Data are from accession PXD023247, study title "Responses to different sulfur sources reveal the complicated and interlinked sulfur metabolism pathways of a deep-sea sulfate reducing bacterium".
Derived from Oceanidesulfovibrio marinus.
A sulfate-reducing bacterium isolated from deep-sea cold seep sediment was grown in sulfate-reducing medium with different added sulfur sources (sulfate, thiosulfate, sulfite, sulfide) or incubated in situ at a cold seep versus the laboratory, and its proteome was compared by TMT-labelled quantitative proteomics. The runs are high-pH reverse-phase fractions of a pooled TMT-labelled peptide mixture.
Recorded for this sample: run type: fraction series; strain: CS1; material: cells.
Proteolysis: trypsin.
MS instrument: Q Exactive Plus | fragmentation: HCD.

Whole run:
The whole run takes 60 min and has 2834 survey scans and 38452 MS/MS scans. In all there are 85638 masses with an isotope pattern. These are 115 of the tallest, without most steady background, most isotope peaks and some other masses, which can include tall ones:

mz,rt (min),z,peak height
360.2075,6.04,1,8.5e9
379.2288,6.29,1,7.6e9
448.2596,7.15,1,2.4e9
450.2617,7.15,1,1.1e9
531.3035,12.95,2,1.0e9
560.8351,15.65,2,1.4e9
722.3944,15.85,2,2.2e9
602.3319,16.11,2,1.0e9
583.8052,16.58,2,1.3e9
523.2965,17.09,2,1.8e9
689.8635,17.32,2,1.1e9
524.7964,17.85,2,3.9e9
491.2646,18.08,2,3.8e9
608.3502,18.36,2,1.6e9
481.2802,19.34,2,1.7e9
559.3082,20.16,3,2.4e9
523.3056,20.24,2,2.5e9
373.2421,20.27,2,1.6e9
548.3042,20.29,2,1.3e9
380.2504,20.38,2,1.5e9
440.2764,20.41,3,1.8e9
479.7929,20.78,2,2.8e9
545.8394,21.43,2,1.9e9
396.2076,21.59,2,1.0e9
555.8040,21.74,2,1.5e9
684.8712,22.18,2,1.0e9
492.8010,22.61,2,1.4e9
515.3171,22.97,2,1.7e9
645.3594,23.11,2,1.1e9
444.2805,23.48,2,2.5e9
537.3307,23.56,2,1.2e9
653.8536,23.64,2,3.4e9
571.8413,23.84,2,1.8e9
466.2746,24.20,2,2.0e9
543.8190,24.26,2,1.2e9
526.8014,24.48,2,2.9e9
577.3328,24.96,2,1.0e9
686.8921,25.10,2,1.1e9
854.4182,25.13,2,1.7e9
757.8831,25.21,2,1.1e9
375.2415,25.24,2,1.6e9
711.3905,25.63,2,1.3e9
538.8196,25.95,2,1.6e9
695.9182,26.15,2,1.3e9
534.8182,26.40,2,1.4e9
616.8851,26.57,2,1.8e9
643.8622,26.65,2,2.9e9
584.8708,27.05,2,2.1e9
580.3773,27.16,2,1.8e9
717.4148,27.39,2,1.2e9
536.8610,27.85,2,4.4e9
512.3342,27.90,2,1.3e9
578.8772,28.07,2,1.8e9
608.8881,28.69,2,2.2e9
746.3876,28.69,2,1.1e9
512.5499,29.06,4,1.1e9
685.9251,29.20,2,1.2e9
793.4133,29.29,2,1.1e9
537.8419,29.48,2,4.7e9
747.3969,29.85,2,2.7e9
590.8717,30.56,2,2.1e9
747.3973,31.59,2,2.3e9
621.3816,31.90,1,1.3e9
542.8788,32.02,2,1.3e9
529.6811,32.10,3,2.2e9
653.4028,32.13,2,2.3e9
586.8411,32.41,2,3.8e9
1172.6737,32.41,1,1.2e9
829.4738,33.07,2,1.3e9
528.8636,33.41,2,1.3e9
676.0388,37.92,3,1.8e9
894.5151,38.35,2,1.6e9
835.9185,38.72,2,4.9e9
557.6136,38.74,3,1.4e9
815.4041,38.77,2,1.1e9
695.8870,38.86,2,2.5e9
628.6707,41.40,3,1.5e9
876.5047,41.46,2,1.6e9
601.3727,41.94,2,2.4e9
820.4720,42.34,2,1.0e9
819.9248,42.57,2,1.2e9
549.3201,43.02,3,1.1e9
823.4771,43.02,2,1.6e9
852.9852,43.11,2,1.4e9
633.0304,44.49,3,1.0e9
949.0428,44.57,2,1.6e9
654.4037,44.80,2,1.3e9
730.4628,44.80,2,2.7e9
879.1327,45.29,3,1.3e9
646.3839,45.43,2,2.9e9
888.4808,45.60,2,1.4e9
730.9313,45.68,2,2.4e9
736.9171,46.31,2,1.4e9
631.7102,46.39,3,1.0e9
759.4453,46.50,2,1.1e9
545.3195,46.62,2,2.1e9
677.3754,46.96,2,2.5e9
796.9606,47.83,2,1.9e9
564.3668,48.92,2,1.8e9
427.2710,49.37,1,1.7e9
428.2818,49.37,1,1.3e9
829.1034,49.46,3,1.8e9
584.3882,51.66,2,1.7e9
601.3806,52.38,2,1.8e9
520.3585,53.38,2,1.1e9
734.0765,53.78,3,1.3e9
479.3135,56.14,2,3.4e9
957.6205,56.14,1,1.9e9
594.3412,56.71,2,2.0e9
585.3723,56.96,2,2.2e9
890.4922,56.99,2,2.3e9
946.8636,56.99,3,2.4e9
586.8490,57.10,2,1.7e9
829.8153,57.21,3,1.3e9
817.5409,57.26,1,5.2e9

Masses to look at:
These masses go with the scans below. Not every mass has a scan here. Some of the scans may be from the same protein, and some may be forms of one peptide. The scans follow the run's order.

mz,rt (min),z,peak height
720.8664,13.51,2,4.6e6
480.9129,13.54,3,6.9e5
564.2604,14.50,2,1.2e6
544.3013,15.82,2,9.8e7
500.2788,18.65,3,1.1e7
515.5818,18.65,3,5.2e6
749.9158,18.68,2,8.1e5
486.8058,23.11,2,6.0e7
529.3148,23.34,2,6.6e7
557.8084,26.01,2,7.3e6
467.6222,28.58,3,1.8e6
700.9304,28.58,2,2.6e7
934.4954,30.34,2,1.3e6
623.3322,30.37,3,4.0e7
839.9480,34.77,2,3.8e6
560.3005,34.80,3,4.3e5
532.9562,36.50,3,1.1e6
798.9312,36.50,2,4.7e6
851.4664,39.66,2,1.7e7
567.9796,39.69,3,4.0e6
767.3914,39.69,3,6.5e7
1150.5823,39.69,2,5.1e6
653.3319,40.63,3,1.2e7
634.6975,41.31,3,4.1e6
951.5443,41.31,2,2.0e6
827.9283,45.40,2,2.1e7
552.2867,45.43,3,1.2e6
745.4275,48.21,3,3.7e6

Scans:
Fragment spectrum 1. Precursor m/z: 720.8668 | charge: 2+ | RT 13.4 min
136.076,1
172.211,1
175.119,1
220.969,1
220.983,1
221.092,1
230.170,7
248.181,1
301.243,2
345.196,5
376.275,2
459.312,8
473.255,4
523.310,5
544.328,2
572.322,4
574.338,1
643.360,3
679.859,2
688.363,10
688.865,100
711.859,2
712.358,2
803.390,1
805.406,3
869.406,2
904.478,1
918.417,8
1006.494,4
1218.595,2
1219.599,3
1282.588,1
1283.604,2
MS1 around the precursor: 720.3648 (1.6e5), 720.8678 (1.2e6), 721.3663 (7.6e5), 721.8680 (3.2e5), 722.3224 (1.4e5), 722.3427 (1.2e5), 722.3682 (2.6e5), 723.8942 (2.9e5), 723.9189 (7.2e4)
Peak annotations:
230.170	whole tag
345.196	b1
376.275	y1
459.312	y2-CH4SO
473.255	b2
523.310	y2
544.328	a3
572.322	b3
574.338	y3-CH4SO
643.360	b4
688.865	precursor-CH4SO 2+
711.859	precursor-H2O 2+
712.358	precursor-H2O 2+ isotope
803.390	b5
805.406	y5-CH4SO
869.406	y5
904.478	y6-CH4SO
918.417	b6
Ranked matches: {"(tmt)-DQVAC(cam)DM(ox)K(tmt)": "99%"}
Source protein: Universal stress protein (E8L03_13590, A0ABX6NH18)

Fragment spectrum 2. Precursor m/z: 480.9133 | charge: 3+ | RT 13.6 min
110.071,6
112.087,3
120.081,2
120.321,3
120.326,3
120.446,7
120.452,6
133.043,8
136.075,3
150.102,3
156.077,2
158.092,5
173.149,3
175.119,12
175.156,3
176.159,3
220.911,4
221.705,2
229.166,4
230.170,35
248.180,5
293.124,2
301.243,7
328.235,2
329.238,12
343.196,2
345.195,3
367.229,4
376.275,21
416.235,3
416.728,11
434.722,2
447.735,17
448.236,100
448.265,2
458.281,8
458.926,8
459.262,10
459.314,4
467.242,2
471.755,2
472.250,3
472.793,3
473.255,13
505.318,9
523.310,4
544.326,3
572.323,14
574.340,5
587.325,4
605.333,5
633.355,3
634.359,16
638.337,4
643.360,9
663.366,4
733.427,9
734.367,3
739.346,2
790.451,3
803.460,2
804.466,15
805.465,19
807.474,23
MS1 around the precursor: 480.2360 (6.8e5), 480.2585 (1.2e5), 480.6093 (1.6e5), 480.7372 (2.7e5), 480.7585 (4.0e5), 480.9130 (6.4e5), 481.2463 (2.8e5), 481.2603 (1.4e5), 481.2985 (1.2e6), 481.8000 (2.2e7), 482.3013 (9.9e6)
The same neutral mass as scan 1, in a different charge state and at about the same time. Recurring here: that scan's b1, b2, b3, b4, y1 and y2.
Peak annotations:
133.043	imm C(cam)
230.170	whole tag
345.195	b1
376.275	y1
459.314	y2-CH4SO
473.255	b2
523.310	y2
544.326	a3
572.323	b3
574.340	y3-CH4SO
638.337	y3
643.360	b4
734.367	y4-CH4SO
Ranked matches: {"(tmt)-DQVAC(cam)DM(ox)K(tmt)": "90%"}
Source protein: Universal stress protein (E8L03_13590, A0ABX6NH18)

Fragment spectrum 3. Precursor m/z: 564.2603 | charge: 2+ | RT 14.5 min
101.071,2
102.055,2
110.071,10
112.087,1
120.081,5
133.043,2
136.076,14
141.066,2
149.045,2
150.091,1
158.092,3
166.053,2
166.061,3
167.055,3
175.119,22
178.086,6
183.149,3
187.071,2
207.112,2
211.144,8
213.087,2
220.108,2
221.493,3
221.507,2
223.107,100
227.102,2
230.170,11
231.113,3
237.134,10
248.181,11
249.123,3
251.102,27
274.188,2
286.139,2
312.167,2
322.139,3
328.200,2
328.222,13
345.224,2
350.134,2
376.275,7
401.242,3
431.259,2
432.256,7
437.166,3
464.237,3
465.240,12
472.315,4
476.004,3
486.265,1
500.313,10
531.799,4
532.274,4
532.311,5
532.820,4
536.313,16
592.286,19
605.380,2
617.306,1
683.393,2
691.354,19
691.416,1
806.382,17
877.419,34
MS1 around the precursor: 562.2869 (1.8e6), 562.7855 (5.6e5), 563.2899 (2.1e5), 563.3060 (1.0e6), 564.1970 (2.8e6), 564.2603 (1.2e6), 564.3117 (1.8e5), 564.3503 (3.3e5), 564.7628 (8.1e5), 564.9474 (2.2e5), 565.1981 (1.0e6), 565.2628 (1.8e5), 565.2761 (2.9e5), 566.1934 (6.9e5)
Peak annotations:
112.087	imm R-NH3
133.043	imm C(cam)
136.076	imm Y
158.092	y1-NH3
175.119	y1
187.071	AD internal
223.107	a2
251.102	b2
274.188	y2
286.139	ADV internal
322.139	b3
328.200	y3-NH3
345.224	y3
350.134	YAD internal
432.256	y4
437.166	b4
592.286	y5
691.354	y6
806.382	y7
877.419	y8
Ranked matches: {"SYADVC(cam)SAVR": "99%"}
Source protein: NAD-dependent epimerase/dehydratase family protein (E8L03_01300, A0ABX6NAL7)

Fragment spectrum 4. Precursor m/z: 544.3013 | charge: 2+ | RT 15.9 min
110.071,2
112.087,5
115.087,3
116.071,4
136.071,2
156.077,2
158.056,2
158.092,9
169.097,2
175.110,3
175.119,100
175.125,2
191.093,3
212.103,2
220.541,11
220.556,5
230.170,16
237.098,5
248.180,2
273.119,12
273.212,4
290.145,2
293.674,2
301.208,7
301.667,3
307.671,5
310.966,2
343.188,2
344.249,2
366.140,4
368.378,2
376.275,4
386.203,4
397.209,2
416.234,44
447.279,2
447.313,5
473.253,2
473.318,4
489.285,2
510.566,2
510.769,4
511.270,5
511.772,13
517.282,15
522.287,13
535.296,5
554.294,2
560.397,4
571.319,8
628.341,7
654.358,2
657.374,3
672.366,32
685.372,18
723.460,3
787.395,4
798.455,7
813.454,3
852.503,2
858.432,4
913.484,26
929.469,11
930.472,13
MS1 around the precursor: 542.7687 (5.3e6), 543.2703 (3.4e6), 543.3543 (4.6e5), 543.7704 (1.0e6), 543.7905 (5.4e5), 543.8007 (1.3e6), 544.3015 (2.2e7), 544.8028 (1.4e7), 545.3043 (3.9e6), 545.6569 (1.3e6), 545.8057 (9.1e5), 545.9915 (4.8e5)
Peak annotations:
112.087	imm R-NH3
158.092	y1-NH3
169.097	PA internal
175.119	y1
230.170	whole tag
273.119	y2-NH3
273.212	a1
290.145	y2
301.208	b1
386.203	y3-NH3
397.209	PALD internal
416.234	b2
489.285	a3
517.282	b3
535.296	precursor-H2O 2+
554.294	y5-NH3
571.319	y5
654.358	y6-H2O
657.374	a5
672.366	y6
685.372	b5
787.395	y7
798.455	b6
913.484	b7
Ranked matches: {"(tmt)-ADTPALDR": "99%"}
Source protein: 2,3-bisphosphoglycerate-independent phosphoglycerate mutase (gpmI, A0ABX6NBA1)

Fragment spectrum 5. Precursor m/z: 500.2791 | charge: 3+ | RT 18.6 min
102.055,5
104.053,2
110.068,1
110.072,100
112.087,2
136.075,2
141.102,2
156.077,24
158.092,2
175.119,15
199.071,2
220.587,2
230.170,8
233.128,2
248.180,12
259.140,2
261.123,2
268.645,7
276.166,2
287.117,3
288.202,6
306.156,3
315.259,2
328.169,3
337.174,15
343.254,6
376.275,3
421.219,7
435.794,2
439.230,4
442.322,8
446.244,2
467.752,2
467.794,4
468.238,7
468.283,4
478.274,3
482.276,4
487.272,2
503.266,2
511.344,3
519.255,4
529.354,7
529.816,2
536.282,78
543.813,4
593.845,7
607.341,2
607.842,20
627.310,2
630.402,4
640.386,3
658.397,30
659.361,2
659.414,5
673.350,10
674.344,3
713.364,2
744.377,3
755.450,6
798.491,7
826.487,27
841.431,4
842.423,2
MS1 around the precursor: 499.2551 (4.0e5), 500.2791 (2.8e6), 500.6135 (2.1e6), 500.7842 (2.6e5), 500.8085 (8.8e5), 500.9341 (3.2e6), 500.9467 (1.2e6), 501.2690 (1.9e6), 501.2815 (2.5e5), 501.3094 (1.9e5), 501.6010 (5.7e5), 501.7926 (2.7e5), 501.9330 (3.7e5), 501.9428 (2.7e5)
Peak annotations:
102.055	imm E
110.072	imm H
112.087	imm R-NH3
136.075	imm Y
158.092	y1-NH3
175.119	y1
230.170	whole tag
233.128	PY-CO internal
259.140	y2-NH3
261.123	PY internal
268.645	y4 2+
276.166	y2
306.156	PAH internal
315.259	a1
328.169	y5-H2O 2+
337.174	y5 2+
343.254	b1
421.219	y7 2+
439.230	y3
442.322	b2
482.276	b7 2+
511.344	b3-H2O
519.255	y4-NH3
529.354	b3
536.282	y4
630.402	a4
640.386	b4-H2O
658.397	b4
744.377	y6
755.450	b5
798.491	a6
826.487	b6
841.431	y7
Ranked matches: {"(tmt)-IVSEPAHPYTR": "99%"}
Source protein: ABC transporter ATP-binding protein (DQK91_19540, A0A6P1ZCY3)

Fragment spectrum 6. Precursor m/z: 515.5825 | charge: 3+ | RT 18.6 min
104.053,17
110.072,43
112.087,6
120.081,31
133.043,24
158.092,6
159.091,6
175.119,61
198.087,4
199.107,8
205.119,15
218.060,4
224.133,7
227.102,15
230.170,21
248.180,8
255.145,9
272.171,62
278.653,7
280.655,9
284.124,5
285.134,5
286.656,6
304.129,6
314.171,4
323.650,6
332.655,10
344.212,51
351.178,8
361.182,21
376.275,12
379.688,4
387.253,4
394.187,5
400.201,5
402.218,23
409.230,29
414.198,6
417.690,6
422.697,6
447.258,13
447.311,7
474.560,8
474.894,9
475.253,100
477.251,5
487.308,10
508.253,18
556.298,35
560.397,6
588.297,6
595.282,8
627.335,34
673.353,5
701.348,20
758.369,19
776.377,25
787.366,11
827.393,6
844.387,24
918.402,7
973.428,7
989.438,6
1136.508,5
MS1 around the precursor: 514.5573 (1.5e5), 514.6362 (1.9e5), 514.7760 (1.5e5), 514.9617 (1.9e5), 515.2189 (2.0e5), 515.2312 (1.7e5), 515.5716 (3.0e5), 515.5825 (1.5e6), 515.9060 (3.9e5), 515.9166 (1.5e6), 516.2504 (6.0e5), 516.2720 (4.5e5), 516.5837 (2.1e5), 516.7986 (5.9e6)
Peak annotations:
104.053	imm M
110.072	imm H
112.087	imm R-NH3
120.081	imm F
133.043	imm C(cam)
158.092	y1-NH3
175.119	y1
199.107	PE-CO internal
205.119	y3 2+
218.060	GC(cam) internal
227.102	PE internal
230.170	whole tag
255.145	y2-NH3
272.171	y2
278.653	y4 2+
284.124	PEG internal
285.134	FH internal
314.171	y5 2+
344.212	b1
394.187	y6 2+
409.230	y3
422.697	y7 2+
447.258	a2
475.253	b2
556.298	y4
627.335	y5
673.353	a4
701.348	b4
758.369	b5
787.366	y6
844.387	y7
918.402	b6
973.428	y8
989.438	b7
1136.508	b8
Ranked matches: {"(tmt)-NMPEGC(cam)AFHPR": "99%"}
Source protein: ABC transporter ATP-binding protein (DQK91_19540, A0A6P1ZCY3)

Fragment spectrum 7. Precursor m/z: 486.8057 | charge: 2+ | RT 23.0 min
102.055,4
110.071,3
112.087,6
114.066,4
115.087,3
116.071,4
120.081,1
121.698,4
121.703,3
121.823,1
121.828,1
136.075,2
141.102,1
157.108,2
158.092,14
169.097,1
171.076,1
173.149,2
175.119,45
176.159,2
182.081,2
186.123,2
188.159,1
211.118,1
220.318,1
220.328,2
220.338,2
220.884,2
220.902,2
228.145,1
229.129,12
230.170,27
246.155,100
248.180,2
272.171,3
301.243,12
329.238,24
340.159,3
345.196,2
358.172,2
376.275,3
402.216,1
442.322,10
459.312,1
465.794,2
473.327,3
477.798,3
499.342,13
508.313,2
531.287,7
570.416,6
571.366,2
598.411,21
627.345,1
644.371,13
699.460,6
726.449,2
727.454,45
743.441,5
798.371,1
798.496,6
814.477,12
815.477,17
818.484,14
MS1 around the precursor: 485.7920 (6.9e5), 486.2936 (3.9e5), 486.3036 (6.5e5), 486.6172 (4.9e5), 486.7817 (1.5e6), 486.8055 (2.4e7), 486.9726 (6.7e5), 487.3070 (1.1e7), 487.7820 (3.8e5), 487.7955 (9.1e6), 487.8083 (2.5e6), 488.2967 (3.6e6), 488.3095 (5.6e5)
Peak annotations:
102.055	imm E
112.087	imm R-NH3
157.108	y1-H2O
158.092	y1-NH3
175.119	y1
228.145	y2-H2O
229.129	y2-NH3
230.170	whole tag
246.155	y2
301.243	a1
329.238	b1
358.172	y3-NH3
442.322	b2
477.798	precursor-H2O 2+
499.342	b3
531.287	y5
570.416	a4
598.411	b4
627.345	y6-NH3
644.371	y6
699.460	a5
727.454	b5
798.496	b6
Ranked matches: {"(tmt)-VIGVEAR": "98%"}
Source protein: Methyltransferase domain-containing protein (DQK91_11750, A0A6P1ZFQ4)

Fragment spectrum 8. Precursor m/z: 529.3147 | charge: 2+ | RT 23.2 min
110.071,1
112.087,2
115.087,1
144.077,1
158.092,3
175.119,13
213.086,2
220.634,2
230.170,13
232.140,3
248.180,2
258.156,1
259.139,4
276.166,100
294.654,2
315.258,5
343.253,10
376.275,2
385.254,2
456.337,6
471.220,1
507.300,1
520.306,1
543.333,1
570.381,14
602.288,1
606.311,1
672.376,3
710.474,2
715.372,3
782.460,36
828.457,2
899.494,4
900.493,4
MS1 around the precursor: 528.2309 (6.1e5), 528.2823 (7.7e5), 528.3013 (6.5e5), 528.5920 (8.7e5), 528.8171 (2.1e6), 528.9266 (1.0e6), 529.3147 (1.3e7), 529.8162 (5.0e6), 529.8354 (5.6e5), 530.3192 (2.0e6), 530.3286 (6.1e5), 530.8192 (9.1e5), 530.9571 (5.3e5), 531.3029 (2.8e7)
Peak annotations:
112.087	imm R-NH3
158.092	y1-NH3
175.119	y1
213.086	PD internal
230.170	whole tag
258.156	y2-H2O
259.139	y2-NH3
276.166	y2
315.258	a1
343.253	b1
456.337	b2
471.220	y4-NH3
520.306	precursor-H2O 2+
570.381	b3
602.288	y5
715.372	y6
782.460	b5
Ranked matches: {"(tmt)-ILNPDTR": "95%"}
Source protein: NAD-dependent epimerase/dehydratase family protein (E8L03_01300, A0ABX6NAL7)

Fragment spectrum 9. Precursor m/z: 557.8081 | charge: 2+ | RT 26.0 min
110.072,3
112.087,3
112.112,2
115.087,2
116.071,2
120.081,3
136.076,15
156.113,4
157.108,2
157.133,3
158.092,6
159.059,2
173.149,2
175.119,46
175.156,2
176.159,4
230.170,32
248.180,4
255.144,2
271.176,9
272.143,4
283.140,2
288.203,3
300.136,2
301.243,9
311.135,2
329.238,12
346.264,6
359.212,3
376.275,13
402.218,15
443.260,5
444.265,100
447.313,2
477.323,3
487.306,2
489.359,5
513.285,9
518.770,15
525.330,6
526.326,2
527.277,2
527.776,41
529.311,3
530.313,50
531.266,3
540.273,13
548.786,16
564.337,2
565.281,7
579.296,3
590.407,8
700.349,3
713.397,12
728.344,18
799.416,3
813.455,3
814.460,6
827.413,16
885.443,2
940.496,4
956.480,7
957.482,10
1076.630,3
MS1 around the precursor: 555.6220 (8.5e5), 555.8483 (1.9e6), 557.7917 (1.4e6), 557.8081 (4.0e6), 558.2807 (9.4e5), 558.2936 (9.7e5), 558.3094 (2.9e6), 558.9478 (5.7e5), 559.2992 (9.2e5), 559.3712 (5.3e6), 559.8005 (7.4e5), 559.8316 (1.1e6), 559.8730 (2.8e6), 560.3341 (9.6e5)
Peak annotations:
112.087	imm R-NH3
136.076	imm Y
157.108	y1-H2O
158.092	y1-NH3
175.119	y1
230.170	whole tag
271.176	y2-NH3
288.203	y2
402.218	b2
565.281	b3
700.349	a4
713.397	y5
728.344	b4
799.416	a5
827.413	b5
940.496	b6
Ranked matches: {"(tmt)-GDYYVIR": "98%"}
Source protein: NAD-dependent epimerase/dehydratase family protein (E8L03_01300, A0ABX6NAL7)

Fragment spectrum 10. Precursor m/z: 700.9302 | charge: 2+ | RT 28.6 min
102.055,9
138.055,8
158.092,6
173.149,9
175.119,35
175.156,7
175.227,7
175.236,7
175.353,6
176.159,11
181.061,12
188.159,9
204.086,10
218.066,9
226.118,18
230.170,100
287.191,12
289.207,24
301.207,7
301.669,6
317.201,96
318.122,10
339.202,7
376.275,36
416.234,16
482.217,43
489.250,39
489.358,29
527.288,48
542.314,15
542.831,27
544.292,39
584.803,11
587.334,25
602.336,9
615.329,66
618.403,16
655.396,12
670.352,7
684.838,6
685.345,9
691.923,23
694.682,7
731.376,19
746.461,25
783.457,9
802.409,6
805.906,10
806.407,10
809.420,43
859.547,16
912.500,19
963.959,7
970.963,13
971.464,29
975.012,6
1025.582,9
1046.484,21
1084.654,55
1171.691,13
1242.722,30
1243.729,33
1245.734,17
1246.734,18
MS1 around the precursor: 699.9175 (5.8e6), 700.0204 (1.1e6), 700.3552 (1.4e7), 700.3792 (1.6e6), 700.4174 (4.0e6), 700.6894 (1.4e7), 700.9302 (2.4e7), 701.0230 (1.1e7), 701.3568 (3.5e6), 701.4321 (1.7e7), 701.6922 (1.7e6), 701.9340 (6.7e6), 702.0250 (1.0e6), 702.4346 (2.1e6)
Peak annotations:
102.055	imm E
230.170	whole tag
289.207	a1
317.201	b1
339.202	PQI internal
376.275	y1
489.358	y2
542.314	b3
542.831	y7 2+
618.403	y3
655.396	b4
691.923	precursor-H2O 2+
746.461	y4
783.457	b5
859.547	y5
912.500	b6
1025.582	b7
1084.654	y7
Ranked matches: {"(tmt)-SPQIQELK(tmt)": "99%"}
Source protein: Sigma-54-dependent Fis family transcriptional regulator (DQK91_03110, A0A6P1ZKK7)

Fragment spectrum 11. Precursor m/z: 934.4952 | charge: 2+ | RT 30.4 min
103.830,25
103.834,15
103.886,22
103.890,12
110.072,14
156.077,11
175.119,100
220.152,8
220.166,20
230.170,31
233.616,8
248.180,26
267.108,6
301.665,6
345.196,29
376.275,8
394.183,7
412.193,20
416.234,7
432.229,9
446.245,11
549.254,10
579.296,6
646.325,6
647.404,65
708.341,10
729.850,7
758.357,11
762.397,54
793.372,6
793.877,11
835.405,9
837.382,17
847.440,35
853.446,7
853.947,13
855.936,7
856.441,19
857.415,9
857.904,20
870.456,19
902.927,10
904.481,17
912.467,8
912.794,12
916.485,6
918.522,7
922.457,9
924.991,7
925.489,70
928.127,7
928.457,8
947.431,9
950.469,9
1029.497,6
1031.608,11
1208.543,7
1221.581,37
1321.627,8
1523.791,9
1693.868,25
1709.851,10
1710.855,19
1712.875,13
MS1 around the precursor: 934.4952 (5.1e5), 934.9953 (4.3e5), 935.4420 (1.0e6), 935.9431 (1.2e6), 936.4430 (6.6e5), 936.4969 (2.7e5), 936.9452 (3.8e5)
Peak annotations:
175.119	y1
230.170	whole tag
345.196	b1
432.229	b2
579.296	b3
647.404	y3
708.341	b4
762.397	y11 2+
837.382	b5
847.440	b11 2+
918.522	y6
925.489	precursor-H2O 2+
950.469	b6
1031.608	y7
1221.581	b9
1523.791	y11
1693.868	b11
Ranked matches: {"(tmt)-DSFEELGVDK(tmt)DR": "99%"}
Source protein: Methyltransferase domain-containing protein (DQK91_11750, A0A6P1ZFQ4)

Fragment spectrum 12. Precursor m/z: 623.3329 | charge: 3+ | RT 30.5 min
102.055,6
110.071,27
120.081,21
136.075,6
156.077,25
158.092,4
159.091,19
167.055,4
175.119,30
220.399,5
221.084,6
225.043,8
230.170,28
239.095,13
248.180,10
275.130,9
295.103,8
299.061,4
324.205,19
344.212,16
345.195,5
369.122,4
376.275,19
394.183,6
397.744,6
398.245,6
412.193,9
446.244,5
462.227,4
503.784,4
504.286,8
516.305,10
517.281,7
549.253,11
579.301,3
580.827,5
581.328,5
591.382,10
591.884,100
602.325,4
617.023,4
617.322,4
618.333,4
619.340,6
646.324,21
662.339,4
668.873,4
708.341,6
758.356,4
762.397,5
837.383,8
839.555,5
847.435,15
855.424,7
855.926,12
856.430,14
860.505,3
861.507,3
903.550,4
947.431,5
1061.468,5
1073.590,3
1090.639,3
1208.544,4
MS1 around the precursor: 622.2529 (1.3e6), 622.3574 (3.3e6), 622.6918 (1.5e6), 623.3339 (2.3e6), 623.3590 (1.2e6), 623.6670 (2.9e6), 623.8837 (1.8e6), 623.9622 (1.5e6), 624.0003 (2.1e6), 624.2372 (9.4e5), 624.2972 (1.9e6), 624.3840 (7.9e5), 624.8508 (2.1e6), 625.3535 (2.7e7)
The same neutral mass as scan 11, in a different charge state and at about the same time. Shared peaks include that scan's b1, b3, b4, b5, b11 2+, y1 and y11 2+.
Peak annotations:
102.055	imm E
120.081	imm F
158.092	y1-NH3
175.119	y1
230.170	whole tag
324.205	y3 2+
345.195	b1
516.305	y7 2+
579.301	b3
580.827	y8 2+
581.328	y8 2+ isotope
617.322	precursor-H2O 3+
708.341	b4
762.397	y11 2+
837.383	b5
847.435	b11 2+
861.507	y5
Ranked matches: {"(tmt)-DSFEELGVDK(tmt)DR": "99%"}
Source protein: Methyltransferase domain-containing protein (DQK91_11750, A0A6P1ZFQ4)

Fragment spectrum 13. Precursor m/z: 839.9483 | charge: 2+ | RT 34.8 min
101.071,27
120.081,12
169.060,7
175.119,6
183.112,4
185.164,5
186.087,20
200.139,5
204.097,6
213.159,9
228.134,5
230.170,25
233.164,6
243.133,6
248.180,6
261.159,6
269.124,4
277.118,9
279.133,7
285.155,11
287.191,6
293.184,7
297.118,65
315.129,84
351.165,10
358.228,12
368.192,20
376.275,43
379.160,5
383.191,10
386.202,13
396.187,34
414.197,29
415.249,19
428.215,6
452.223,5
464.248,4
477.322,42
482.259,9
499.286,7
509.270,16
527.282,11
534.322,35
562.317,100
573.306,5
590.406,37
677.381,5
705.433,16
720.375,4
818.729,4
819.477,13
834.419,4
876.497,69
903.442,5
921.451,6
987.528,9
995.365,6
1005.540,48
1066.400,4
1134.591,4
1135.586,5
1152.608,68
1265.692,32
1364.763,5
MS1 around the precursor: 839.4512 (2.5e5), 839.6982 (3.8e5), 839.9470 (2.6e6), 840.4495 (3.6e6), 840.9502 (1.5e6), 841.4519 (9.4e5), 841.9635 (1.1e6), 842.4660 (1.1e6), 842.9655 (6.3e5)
Peak annotations:
101.071	imm Q
120.081	imm F
169.060	b2-H2O
185.164	VL-CO internal
186.087	GQ internal
200.139	QV-CO internal
213.159	VL internal
228.134	QV internal
230.170	whole tag
233.164	LF-CO internal
261.159	LF internal
277.118	FE internal
285.155	GQV internal
297.118	b3-H2O
315.129	b3
376.275	y1
386.202	a4
396.187	b4-H2O
414.197	b4
477.322	y2
499.286	a5
509.270	b5-H2O
527.282	b5
590.406	y3
705.433	y4
819.477	y5
876.497	y6
987.528	y7-H2O
1005.540	y7
1134.591	y8-H2O
1135.586	y8-NH3
1152.608	y8
1265.692	y9
1364.763	y10
Ranked matches: {"EGQVLFEGNDLTK(tmt)": "99%"}
Source protein: ABC transporter ATP-binding protein (DQK91_19540, A0A6P1ZCY3)

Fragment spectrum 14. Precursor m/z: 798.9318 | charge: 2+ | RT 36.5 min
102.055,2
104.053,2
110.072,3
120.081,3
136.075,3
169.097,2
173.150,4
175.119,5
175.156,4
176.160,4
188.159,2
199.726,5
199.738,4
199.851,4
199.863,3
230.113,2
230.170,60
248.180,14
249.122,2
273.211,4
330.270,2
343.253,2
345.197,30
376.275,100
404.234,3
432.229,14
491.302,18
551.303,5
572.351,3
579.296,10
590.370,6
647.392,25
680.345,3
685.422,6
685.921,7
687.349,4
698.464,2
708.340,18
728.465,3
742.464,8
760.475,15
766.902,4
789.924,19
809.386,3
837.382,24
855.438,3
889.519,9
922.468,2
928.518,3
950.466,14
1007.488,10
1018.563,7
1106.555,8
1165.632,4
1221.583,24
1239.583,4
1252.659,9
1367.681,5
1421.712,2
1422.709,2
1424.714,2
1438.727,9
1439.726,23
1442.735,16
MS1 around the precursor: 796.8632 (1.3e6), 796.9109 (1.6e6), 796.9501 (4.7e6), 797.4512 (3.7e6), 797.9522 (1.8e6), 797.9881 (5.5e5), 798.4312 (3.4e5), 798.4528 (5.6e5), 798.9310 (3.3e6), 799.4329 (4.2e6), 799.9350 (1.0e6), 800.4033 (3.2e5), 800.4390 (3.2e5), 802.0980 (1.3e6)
Against scan 11, the neutral mass is about 271.13 Da lighter. The peaks in common include that scan's b1, b2, b3, b4, b5, b6 and b9. Moved by the same mass: scan 11's y3 to 376.275 (y1 here), y6 to 647.392 (y4 here), y7 to 760.475 (y5 here), y11 to 1252.659 (y9 here).
Peak annotations:
102.055	imm E
120.081	imm F
230.170	whole tag
345.197	b1
376.275	y1
404.234	a2
432.229	b2
491.302	y2
551.303	a3
579.296	b3
590.370	y3
647.392	y4
680.345	a4
708.340	b4
742.464	y5-H2O
760.475	y5
789.924	precursor-H2O 2+
809.386	a5
837.382	b5
889.519	y6
922.468	a6
950.466	b6
1007.488	b7
1018.563	y7
1106.555	b8
1165.632	y8
1221.583	b9
1252.659	y9
Ranked matches: {"(tmt)-DSFEELGVDK(tmt)": "99%"}
Source protein: Methyltransferase domain-containing protein (DQK91_11750, A0A6P1ZFQ4)

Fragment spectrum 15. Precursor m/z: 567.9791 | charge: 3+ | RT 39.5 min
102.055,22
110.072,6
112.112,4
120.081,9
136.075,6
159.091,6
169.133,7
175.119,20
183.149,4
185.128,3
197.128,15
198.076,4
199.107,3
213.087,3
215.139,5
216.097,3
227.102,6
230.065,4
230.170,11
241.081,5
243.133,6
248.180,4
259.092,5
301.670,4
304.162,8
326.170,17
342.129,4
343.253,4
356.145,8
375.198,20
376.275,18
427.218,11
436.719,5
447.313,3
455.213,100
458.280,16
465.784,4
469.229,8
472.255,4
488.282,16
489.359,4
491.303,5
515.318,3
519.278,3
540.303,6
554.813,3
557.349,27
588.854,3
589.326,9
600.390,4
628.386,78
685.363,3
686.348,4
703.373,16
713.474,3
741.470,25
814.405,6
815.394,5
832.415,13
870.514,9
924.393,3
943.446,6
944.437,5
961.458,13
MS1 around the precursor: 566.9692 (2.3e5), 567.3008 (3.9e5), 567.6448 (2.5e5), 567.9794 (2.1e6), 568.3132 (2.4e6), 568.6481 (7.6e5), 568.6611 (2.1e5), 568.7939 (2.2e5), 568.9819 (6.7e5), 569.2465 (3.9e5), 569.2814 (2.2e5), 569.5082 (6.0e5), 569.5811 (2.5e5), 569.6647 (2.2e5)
Peak annotations:
102.055	imm E
175.119	y1
185.128	AI internal
197.128	TL-H2O internal
215.139	TL internal
216.097	NT internal
230.170	whole tag
241.081	EE-H2O internal
243.133	IE internal
259.092	EE internal
304.162	y2
343.253	b1
375.198	y3
458.280	b2
488.282	y4
557.349	b3
589.326	y5
600.390	a4
628.386	b4
685.363	y6-H2O
686.348	y6-NH3
703.373	y6
713.474	a5
741.470	b5
814.405	y7-H2O
815.394	y7-NH3
832.415	y7
870.514	b6
943.446	y8-H2O
944.437	y8-NH3
961.458	y8
Ranked matches: {"(tmt)-IDVAIEENTLAER": "99%"}
Source protein: 2,3-bisphosphoglycerate-independent phosphoglycerate mutase (gpmI, A0ABX6NBA1)

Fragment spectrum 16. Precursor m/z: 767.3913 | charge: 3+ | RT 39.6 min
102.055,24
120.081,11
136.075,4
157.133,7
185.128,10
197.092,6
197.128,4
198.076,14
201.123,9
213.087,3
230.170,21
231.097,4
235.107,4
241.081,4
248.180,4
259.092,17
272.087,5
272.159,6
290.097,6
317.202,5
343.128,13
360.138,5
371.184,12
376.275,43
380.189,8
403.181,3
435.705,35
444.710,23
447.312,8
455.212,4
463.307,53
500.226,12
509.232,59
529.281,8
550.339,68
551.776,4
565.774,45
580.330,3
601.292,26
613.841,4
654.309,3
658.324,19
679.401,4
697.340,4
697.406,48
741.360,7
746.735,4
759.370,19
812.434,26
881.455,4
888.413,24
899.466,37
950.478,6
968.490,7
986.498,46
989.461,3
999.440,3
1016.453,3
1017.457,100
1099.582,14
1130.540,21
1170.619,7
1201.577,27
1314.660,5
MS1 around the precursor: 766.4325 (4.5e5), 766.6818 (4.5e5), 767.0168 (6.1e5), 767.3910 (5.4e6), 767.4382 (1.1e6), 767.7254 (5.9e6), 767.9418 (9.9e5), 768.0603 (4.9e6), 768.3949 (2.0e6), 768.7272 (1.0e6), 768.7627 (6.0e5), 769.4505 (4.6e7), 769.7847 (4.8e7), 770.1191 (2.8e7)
Peak annotations:
102.055	imm E
120.081	imm F
157.133	IA-CO internal
185.128	IA internal
201.123	LS internal
213.087	PD internal
230.170	whole tag
231.097	ET internal
235.107	FS internal
241.081	EE-H2O internal
259.092	EE internal
272.087	SSD-H2O internal
272.159	ALS internal
290.097	SSD internal
317.202	b1
360.138	ETE internal
376.275	y1
403.181	LSSD internal
463.307	y2
529.281	b3
550.339	y3
658.324	b4
679.401	y4-H2O
697.406	y4
741.360	b5-H2O
759.370	b5
812.434	y5
881.455	y6-H2O
888.413	b6
899.466	y6
968.490	y7-H2O
986.498	y7
989.461	a7
999.440	b7-H2O
1017.457	b7
1099.582	y8
1130.540	b8
1170.619	y9
1201.577	b9
1314.660	b10
Ranked matches: {"(tmt)-SPDETEEIALSSDFSSK(tmt)": "99%"}
Source protein: NAD-dependent epimerase/dehydratase family protein (E8L03_01300, A0ABX6NAL7)

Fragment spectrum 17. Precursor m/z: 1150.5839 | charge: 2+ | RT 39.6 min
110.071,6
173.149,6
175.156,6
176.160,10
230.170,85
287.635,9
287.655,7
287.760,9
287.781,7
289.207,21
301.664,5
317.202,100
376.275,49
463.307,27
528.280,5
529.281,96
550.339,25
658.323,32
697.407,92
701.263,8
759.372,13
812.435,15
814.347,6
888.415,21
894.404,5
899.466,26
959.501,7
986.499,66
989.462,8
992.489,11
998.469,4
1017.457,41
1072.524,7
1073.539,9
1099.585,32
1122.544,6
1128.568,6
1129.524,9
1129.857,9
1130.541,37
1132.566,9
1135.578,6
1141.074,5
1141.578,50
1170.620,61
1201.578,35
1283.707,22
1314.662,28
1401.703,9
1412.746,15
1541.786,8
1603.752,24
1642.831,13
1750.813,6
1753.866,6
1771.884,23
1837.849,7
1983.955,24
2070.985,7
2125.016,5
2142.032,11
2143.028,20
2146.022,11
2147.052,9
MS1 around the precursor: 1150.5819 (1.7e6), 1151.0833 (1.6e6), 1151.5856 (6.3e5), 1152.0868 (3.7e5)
The same neutral mass as scan 16, at another charge and at about the same time. Shared peaks include scan 16's y2, y3, y4, y5, y6, y7, y8 and y9.
Peak annotations:
230.170	whole tag
289.207	a1
317.202	b1
376.275	y1
463.307	y2
529.281	b3
550.339	y3
658.323	b4
697.407	y4
701.263	PDETEE internal
759.372	b5
812.435	y5
888.415	b6
899.466	y6
986.499	y7
989.462	a7
992.489	y16 2+
1017.457	b7
1099.585	y8
1130.541	b8
1141.578	precursor-H2O 2+
1170.620	y9
1201.578	b9
1283.707	y10
1314.662	b10
1401.703	b11
1412.746	y11
1541.786	y12
1603.752	b13
1642.831	y13
1750.813	b14
1753.866	y14-H2O
1771.884	y14
1837.849	b15
1983.955	y16
Ranked matches: {"(tmt)-SPDETEEIALSSDFSSK(tmt)": "99%"}
Source protein: NAD-dependent epimerase/dehydratase family protein (E8L03_01300, A0ABX6NAL7)

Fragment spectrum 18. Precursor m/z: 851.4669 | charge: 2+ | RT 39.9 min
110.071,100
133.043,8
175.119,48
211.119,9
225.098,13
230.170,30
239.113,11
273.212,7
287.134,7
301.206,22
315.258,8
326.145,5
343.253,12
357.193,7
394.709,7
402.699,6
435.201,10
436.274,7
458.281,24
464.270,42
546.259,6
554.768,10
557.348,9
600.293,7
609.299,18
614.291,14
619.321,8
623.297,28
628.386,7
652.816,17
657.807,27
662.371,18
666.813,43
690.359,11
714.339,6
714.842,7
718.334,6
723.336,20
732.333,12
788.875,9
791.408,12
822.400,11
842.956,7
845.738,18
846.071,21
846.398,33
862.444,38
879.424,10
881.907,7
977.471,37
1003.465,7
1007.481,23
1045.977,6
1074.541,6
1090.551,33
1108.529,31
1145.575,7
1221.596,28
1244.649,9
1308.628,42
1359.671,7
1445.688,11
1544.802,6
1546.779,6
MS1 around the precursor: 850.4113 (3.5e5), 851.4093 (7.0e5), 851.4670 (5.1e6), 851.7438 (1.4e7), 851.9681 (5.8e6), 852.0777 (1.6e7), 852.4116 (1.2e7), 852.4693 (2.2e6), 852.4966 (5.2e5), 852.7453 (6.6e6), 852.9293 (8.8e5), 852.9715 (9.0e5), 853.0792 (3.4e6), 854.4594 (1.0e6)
Same neutral mass as scan 15, in a different charge state and at about the same time. Recurring here: scan 15's b1, b2, b3, b4 and y1.
Peak annotations:
175.119	y1
230.170	whole tag
287.134	y2-NH3
315.258	a1
343.253	b1
458.281	b2
557.348	b3
628.386	b4
842.956	precursor-NH3 2+
1074.541	y9
1145.575	y10
1244.649	y11
1359.671	y12
Ranked matches: {"(tmt)-IDVAIEENTLAER": "90%"}
Source protein: 2,3-bisphosphoglycerate-independent phosphoglycerate mutase (gpmI, A0ABX6NBA1)
Likely also present: (tmt)-AYPTC(cam)GQTHSMLDATAAIMER (3+, m/z 851.74): y3 435.201, b2 464.270, y5 619.321, b4 662.371, y6 690.359, y7 791.408, b5 822.400, y8 862.444, b6 879.424, y9 977.471, b7 1007.481, y10 1090.551, b8 1108.529, y11 1221.596, y12 1308.628, y13 1445.688

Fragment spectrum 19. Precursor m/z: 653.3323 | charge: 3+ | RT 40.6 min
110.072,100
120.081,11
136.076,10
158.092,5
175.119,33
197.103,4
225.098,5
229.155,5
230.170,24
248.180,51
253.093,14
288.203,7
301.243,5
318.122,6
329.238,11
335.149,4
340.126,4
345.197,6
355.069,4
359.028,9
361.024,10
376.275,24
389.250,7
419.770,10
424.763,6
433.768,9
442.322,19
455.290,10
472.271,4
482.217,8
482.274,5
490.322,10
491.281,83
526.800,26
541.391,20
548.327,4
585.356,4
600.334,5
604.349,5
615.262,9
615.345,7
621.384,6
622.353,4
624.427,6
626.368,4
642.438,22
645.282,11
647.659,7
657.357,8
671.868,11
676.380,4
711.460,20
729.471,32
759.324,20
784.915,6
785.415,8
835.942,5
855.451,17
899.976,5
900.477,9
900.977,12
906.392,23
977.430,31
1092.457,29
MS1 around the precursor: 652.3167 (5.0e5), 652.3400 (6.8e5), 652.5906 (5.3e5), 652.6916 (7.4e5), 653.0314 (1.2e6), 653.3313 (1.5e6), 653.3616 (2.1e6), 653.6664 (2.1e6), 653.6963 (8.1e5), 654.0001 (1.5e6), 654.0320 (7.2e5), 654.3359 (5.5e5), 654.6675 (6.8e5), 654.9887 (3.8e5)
Peak annotations:
110.072	imm H
120.081	imm F
136.076	imm Y
158.092	y1-NH3
175.119	y1
197.103	SH-CO internal
225.098	SH internal
230.170	whole tag
253.093	HD internal
301.243	a1
318.122	y2-NH3
329.238	b1
335.149	y2
340.126	SHD internal
424.763	b6-H2O 2+
433.768	b6 2+
442.322	b2
482.217	y3
482.274	b7-H2O 2+
491.281	b7 2+
526.800	b8 2+
541.391	b3
600.334	b9 2+
615.262	y9 2+
624.427	b4-H2O
642.438	b4
645.282	y4
647.659	precursor-NH3 3+
657.357	b10 2+
711.460	b5-H2O
729.471	b5
759.324	y5
906.392	y6
977.430	y7
1092.457	y8
Ranked matches: {"(tmt)-VLVTSHDAFNYFC(cam)R": "99%"}
Source protein: ABC transporter substrate-binding protein (DQK91_02325, A0A6P1ZQC5)

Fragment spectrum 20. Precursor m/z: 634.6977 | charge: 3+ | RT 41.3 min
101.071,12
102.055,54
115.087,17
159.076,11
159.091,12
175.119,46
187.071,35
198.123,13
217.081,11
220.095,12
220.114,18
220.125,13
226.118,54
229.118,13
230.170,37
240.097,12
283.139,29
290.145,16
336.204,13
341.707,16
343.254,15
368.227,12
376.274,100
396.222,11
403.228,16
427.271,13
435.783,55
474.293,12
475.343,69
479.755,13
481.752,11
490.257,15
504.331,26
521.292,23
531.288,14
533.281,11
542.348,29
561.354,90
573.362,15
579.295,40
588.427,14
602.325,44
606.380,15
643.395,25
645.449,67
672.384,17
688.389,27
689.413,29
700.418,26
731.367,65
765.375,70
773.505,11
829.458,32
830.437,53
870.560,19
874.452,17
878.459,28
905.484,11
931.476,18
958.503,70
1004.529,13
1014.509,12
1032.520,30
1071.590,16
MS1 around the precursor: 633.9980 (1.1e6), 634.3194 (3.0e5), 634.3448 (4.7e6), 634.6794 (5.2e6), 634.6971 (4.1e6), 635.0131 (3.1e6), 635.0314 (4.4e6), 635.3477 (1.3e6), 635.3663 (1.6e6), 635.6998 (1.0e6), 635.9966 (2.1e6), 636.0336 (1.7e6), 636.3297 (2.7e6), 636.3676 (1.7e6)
Peak annotations:
101.071	imm Q
230.170	whole tag
283.139	PQG internal
343.254	b1
376.274	y1
396.222	PQGI internal
427.271	y6-NH3 2+
435.783	y6 2+
474.293	b2
475.343	y2
573.362	b3
588.427	y3
645.449	y4
688.389	b4
773.505	y5
870.560	y6
874.452	b6
931.476	b7
1004.529	a8
1014.509	b8-H2O
1032.520	b8
Ranked matches: {"(tmt)-IMVDADGTPQGIVK(tmt)": "99%"}
Source protein: 2,3-bisphosphoglycerate-independent phosphoglycerate mutase (gpmI, A0ABX6NBA1)
Likely also present: (tmt)-LAGATGEELVEAQLDR (3+, m/z 634.35): y1 175.119, y2 290.145, y3 403.228, y4 531.288, b4 542.348, y5 602.325, b5 643.395, b6 700.418, y6 731.367, b7 829.458, y7 830.437, b8 958.503, b9 1071.590

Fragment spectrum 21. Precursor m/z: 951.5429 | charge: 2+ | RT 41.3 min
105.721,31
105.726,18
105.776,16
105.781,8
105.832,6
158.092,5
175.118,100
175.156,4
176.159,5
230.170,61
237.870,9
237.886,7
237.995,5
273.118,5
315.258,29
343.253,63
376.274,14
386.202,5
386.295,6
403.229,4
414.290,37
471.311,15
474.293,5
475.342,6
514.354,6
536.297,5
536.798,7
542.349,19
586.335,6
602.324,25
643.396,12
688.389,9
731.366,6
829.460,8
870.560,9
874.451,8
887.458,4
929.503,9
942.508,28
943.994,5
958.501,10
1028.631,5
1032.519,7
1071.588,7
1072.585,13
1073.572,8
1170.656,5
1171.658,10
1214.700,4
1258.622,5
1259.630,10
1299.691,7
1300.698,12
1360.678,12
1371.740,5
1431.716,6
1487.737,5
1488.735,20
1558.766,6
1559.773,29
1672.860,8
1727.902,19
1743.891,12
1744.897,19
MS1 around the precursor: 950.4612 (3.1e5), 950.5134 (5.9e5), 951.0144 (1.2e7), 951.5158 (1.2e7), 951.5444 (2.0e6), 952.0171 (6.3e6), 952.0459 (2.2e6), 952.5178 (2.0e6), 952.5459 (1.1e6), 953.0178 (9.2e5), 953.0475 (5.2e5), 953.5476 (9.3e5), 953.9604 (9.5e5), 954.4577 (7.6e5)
Same neutral mass as scan 20, in a different charge state and at about the same time. Shared peaks include scan 20's b1, b2, b4, b6, b8, y1, y2 and y6.
Peak annotations:
230.170	whole tag
315.258	a1
343.253	b1
376.274	y1
474.293	b2
475.342	y2
688.389	b4
870.560	y6
874.451	b6
1028.631	y8
1032.519	b8
1214.700	y10
Ranked matches: {"(tmt)-IMVDADGTPQGIVK(tmt)": "99%"}
Source protein: 2,3-bisphosphoglycerate-independent phosphoglycerate mutase (gpmI, A0ABX6NBA1)
Likely also present: (tmt)-LAGATGEELVEAQLDR (2+, m/z 951.01): y1 175.118, y3 403.229, b2 414.290, b3 471.311, b4 542.349, y5 602.324, b5 643.396, y6 731.366, b7 829.460, b8 958.501, b9 1071.588, b10 1170.656, y11 1258.622, b11 1299.691, y14 1487.737, y15 1558.766

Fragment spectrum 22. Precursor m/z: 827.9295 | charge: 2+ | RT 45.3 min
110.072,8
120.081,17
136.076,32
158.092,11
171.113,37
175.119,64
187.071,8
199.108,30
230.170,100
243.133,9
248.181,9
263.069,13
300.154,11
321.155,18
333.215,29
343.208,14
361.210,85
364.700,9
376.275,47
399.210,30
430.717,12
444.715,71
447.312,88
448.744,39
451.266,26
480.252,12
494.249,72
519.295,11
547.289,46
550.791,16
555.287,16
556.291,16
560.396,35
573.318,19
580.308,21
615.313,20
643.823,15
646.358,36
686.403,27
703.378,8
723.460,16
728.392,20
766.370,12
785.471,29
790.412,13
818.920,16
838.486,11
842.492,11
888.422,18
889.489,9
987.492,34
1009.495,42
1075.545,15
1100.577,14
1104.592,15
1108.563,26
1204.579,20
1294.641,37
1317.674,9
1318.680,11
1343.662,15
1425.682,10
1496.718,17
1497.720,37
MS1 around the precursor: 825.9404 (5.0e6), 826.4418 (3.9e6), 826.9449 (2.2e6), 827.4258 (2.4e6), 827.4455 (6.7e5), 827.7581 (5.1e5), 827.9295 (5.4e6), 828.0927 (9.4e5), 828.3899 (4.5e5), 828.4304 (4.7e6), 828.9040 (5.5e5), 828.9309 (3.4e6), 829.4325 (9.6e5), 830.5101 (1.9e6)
Peak annotations:
136.076	imm Y
158.092	y1-NH3
175.119	y1
230.170	whole tag
321.155	y2-NH3
333.215	a1
361.210	b1
451.266	y3
519.295	a2
547.289	b2
580.308	y4
646.358	b3
703.378	b4
766.370	y6
790.412	b5
818.920	precursor-H2O 2+
1009.495	y9
1075.545	b8
1108.563	y10
1204.579	b9
1294.641	y11
1317.674	b10
1318.680	b10 isotope
Ranked matches: {"(tmt)-MWVGSVGEELYR": "99%"}
Source protein: Universal stress protein (E8L03_13590, A0ABX6NH18)

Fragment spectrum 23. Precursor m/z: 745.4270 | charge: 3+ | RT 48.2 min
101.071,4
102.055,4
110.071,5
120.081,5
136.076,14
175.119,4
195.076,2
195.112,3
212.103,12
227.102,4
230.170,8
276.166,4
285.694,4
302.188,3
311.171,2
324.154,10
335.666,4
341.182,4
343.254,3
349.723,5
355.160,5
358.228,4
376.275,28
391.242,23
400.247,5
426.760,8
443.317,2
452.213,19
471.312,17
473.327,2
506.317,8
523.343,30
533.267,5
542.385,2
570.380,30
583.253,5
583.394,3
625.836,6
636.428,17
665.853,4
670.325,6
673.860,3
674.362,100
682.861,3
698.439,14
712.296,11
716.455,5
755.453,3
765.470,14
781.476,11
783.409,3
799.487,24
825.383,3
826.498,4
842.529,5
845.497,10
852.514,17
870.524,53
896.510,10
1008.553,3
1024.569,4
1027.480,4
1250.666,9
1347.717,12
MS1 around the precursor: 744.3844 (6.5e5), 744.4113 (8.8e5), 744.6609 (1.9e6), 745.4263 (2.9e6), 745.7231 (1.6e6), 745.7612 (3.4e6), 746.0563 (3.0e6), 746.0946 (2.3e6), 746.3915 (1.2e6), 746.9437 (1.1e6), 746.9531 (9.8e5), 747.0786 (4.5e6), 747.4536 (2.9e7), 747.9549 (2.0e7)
Peak annotations: none made
Ranked matches: unknown
Seems to contain ions of: (tmt)-LYPLEYSLDELHQETR (3+, m/z 745.72): y1 175.119, y2 276.166, b2 506.317, y4 533.267, y5 670.325, b4 716.455, y6 783.409, b5 845.497, b6 1008.553, y8 1027.480

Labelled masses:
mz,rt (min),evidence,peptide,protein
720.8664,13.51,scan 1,(tmt)-DQVAC(cam)DM(ox)K(tmt),Universal stress protein (A0ABX6NH18)
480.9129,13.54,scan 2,(tmt)-DQVAC(cam)DM(ox)K(tmt),Universal stress protein (A0ABX6NH18)
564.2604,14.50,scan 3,SYADVC(cam)SAVR,NAD-dependent epimerase/dehydratase family protein (A0ABX6NAL7)
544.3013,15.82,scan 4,(tmt)-ADTPALDR,gpmI
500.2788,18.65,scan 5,(tmt)-IVSEPAHPYTR,ABC transporter ATP-binding protein (A0A6P1ZCY3)
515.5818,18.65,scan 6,(tmt)-NMPEGC(cam)AFHPR,ABC transporter ATP-binding protein (A0A6P1ZCY3)
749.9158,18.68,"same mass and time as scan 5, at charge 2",(tmt)-IVSEPAHPYTR,ABC transporter ATP-binding protein (A0A6P1ZCY3)
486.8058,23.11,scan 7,(tmt)-VIGVEAR,Methyltransferase domain-containing protein (A0A6P1ZFQ4)
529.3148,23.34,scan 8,(tmt)-ILNPDTR,NAD-dependent epimerase/dehydratase family protein (A0ABX6NAL7)
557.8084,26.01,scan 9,(tmt)-GDYYVIR,NAD-dependent epimerase/dehydratase family protein (A0ABX6NAL7)
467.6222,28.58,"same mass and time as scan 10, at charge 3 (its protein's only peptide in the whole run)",(tmt)-SPQIQELK(tmt),Sigma-54-dependent Fis family transcriptional regulator (A0A6P1ZKK7) (rests on one peptide)
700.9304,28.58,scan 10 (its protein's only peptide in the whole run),(tmt)-SPQIQELK(tmt),Sigma-54-dependent Fis family transcriptional regulator (A0A6P1ZKK7) (rests on one peptide)
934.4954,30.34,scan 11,(tmt)-DSFEELGVDK(tmt)DR,Methyltransferase domain-containing protein (A0A6P1ZFQ4)
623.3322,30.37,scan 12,(tmt)-DSFEELGVDK(tmt)DR,Methyltransferase domain-containing protein (A0A6P1ZFQ4)
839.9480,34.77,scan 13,EGQVLFEGNDLTK(tmt),ABC transporter ATP-binding protein (A0A6P1ZCY3)
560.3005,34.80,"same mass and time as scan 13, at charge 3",EGQVLFEGNDLTK(tmt),ABC transporter ATP-binding protein (A0A6P1ZCY3)
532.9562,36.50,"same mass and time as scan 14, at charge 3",(tmt)-DSFEELGVDK(tmt),Methyltransferase domain-containing protein (A0A6P1ZFQ4)
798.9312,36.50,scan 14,(tmt)-DSFEELGVDK(tmt),Methyltransferase domain-containing protein (A0A6P1ZFQ4)
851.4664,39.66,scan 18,(tmt)-IDVAIEENTLAER,gpmI
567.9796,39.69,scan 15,(tmt)-IDVAIEENTLAER,gpmI
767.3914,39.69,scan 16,(tmt)-SPDETEEIALSSDFSSK(tmt),NAD-dependent epimerase/dehydratase family protein (A0ABX6NAL7)
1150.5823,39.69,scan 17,(tmt)-SPDETEEIALSSDFSSK(tmt),NAD-dependent epimerase/dehydratase family protein (A0ABX6NAL7)
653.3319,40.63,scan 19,(tmt)-VLVTSHDAFNYFC(cam)R,ABC transporter substrate-binding protein (A0A6P1ZQC5)
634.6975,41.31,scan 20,(tmt)-IMVDADGTPQGIVK(tmt),gpmI
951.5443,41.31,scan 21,(tmt)-IMVDADGTPQGIVK(tmt),gpmI
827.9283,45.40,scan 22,(tmt)-MWVGSVGEELYR,Universal stress protein (A0ABX6NH18)
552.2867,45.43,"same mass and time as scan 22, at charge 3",(tmt)-MWVGSVGEELYR,Universal stress protein (A0ABX6NH18)
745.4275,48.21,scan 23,unknown,-

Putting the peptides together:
- Scans 1, 2 and 22: 2 peptides of Universal stress protein (E8L03_13590, A0ABX6NH18). These scans cover residues 55-62 and 120-131 of its 148 residues.
- Scans 3, 8, 9, 16 and 17: 4 peptides of NAD-dependent epimerase/dehydratase family protein (E8L03_01300, A0ABX6NAL7). These scans cover residues 81-90, 170-176, 292-298 and 306-322 of its 342 residues.
- Scans 4, 15, 18, 20 and 21: 3 peptides of 2,3-bisphosphoglycerate-independent phosphoglycerate mutase (gpmI, A0ABX6NBA1). These scans cover residues 31-38, 85-97 and 239-252 of its 522 residues.
- Scans 5, 6 and 13: 3 peptides of ABC transporter ATP-binding protein (DQK91_19540, A0A6P1ZCY3). These scans cover residues 72-84, 248-258 and 287-297 of its 347 residues.
- Scans 7, 11, 12 and 14: 3 peptides of Methyltransferase domain-containing protein (DQK91_11750, A0A6P1ZFQ4). These scans cover residues 80-86 and 95-106 of its 246 residues.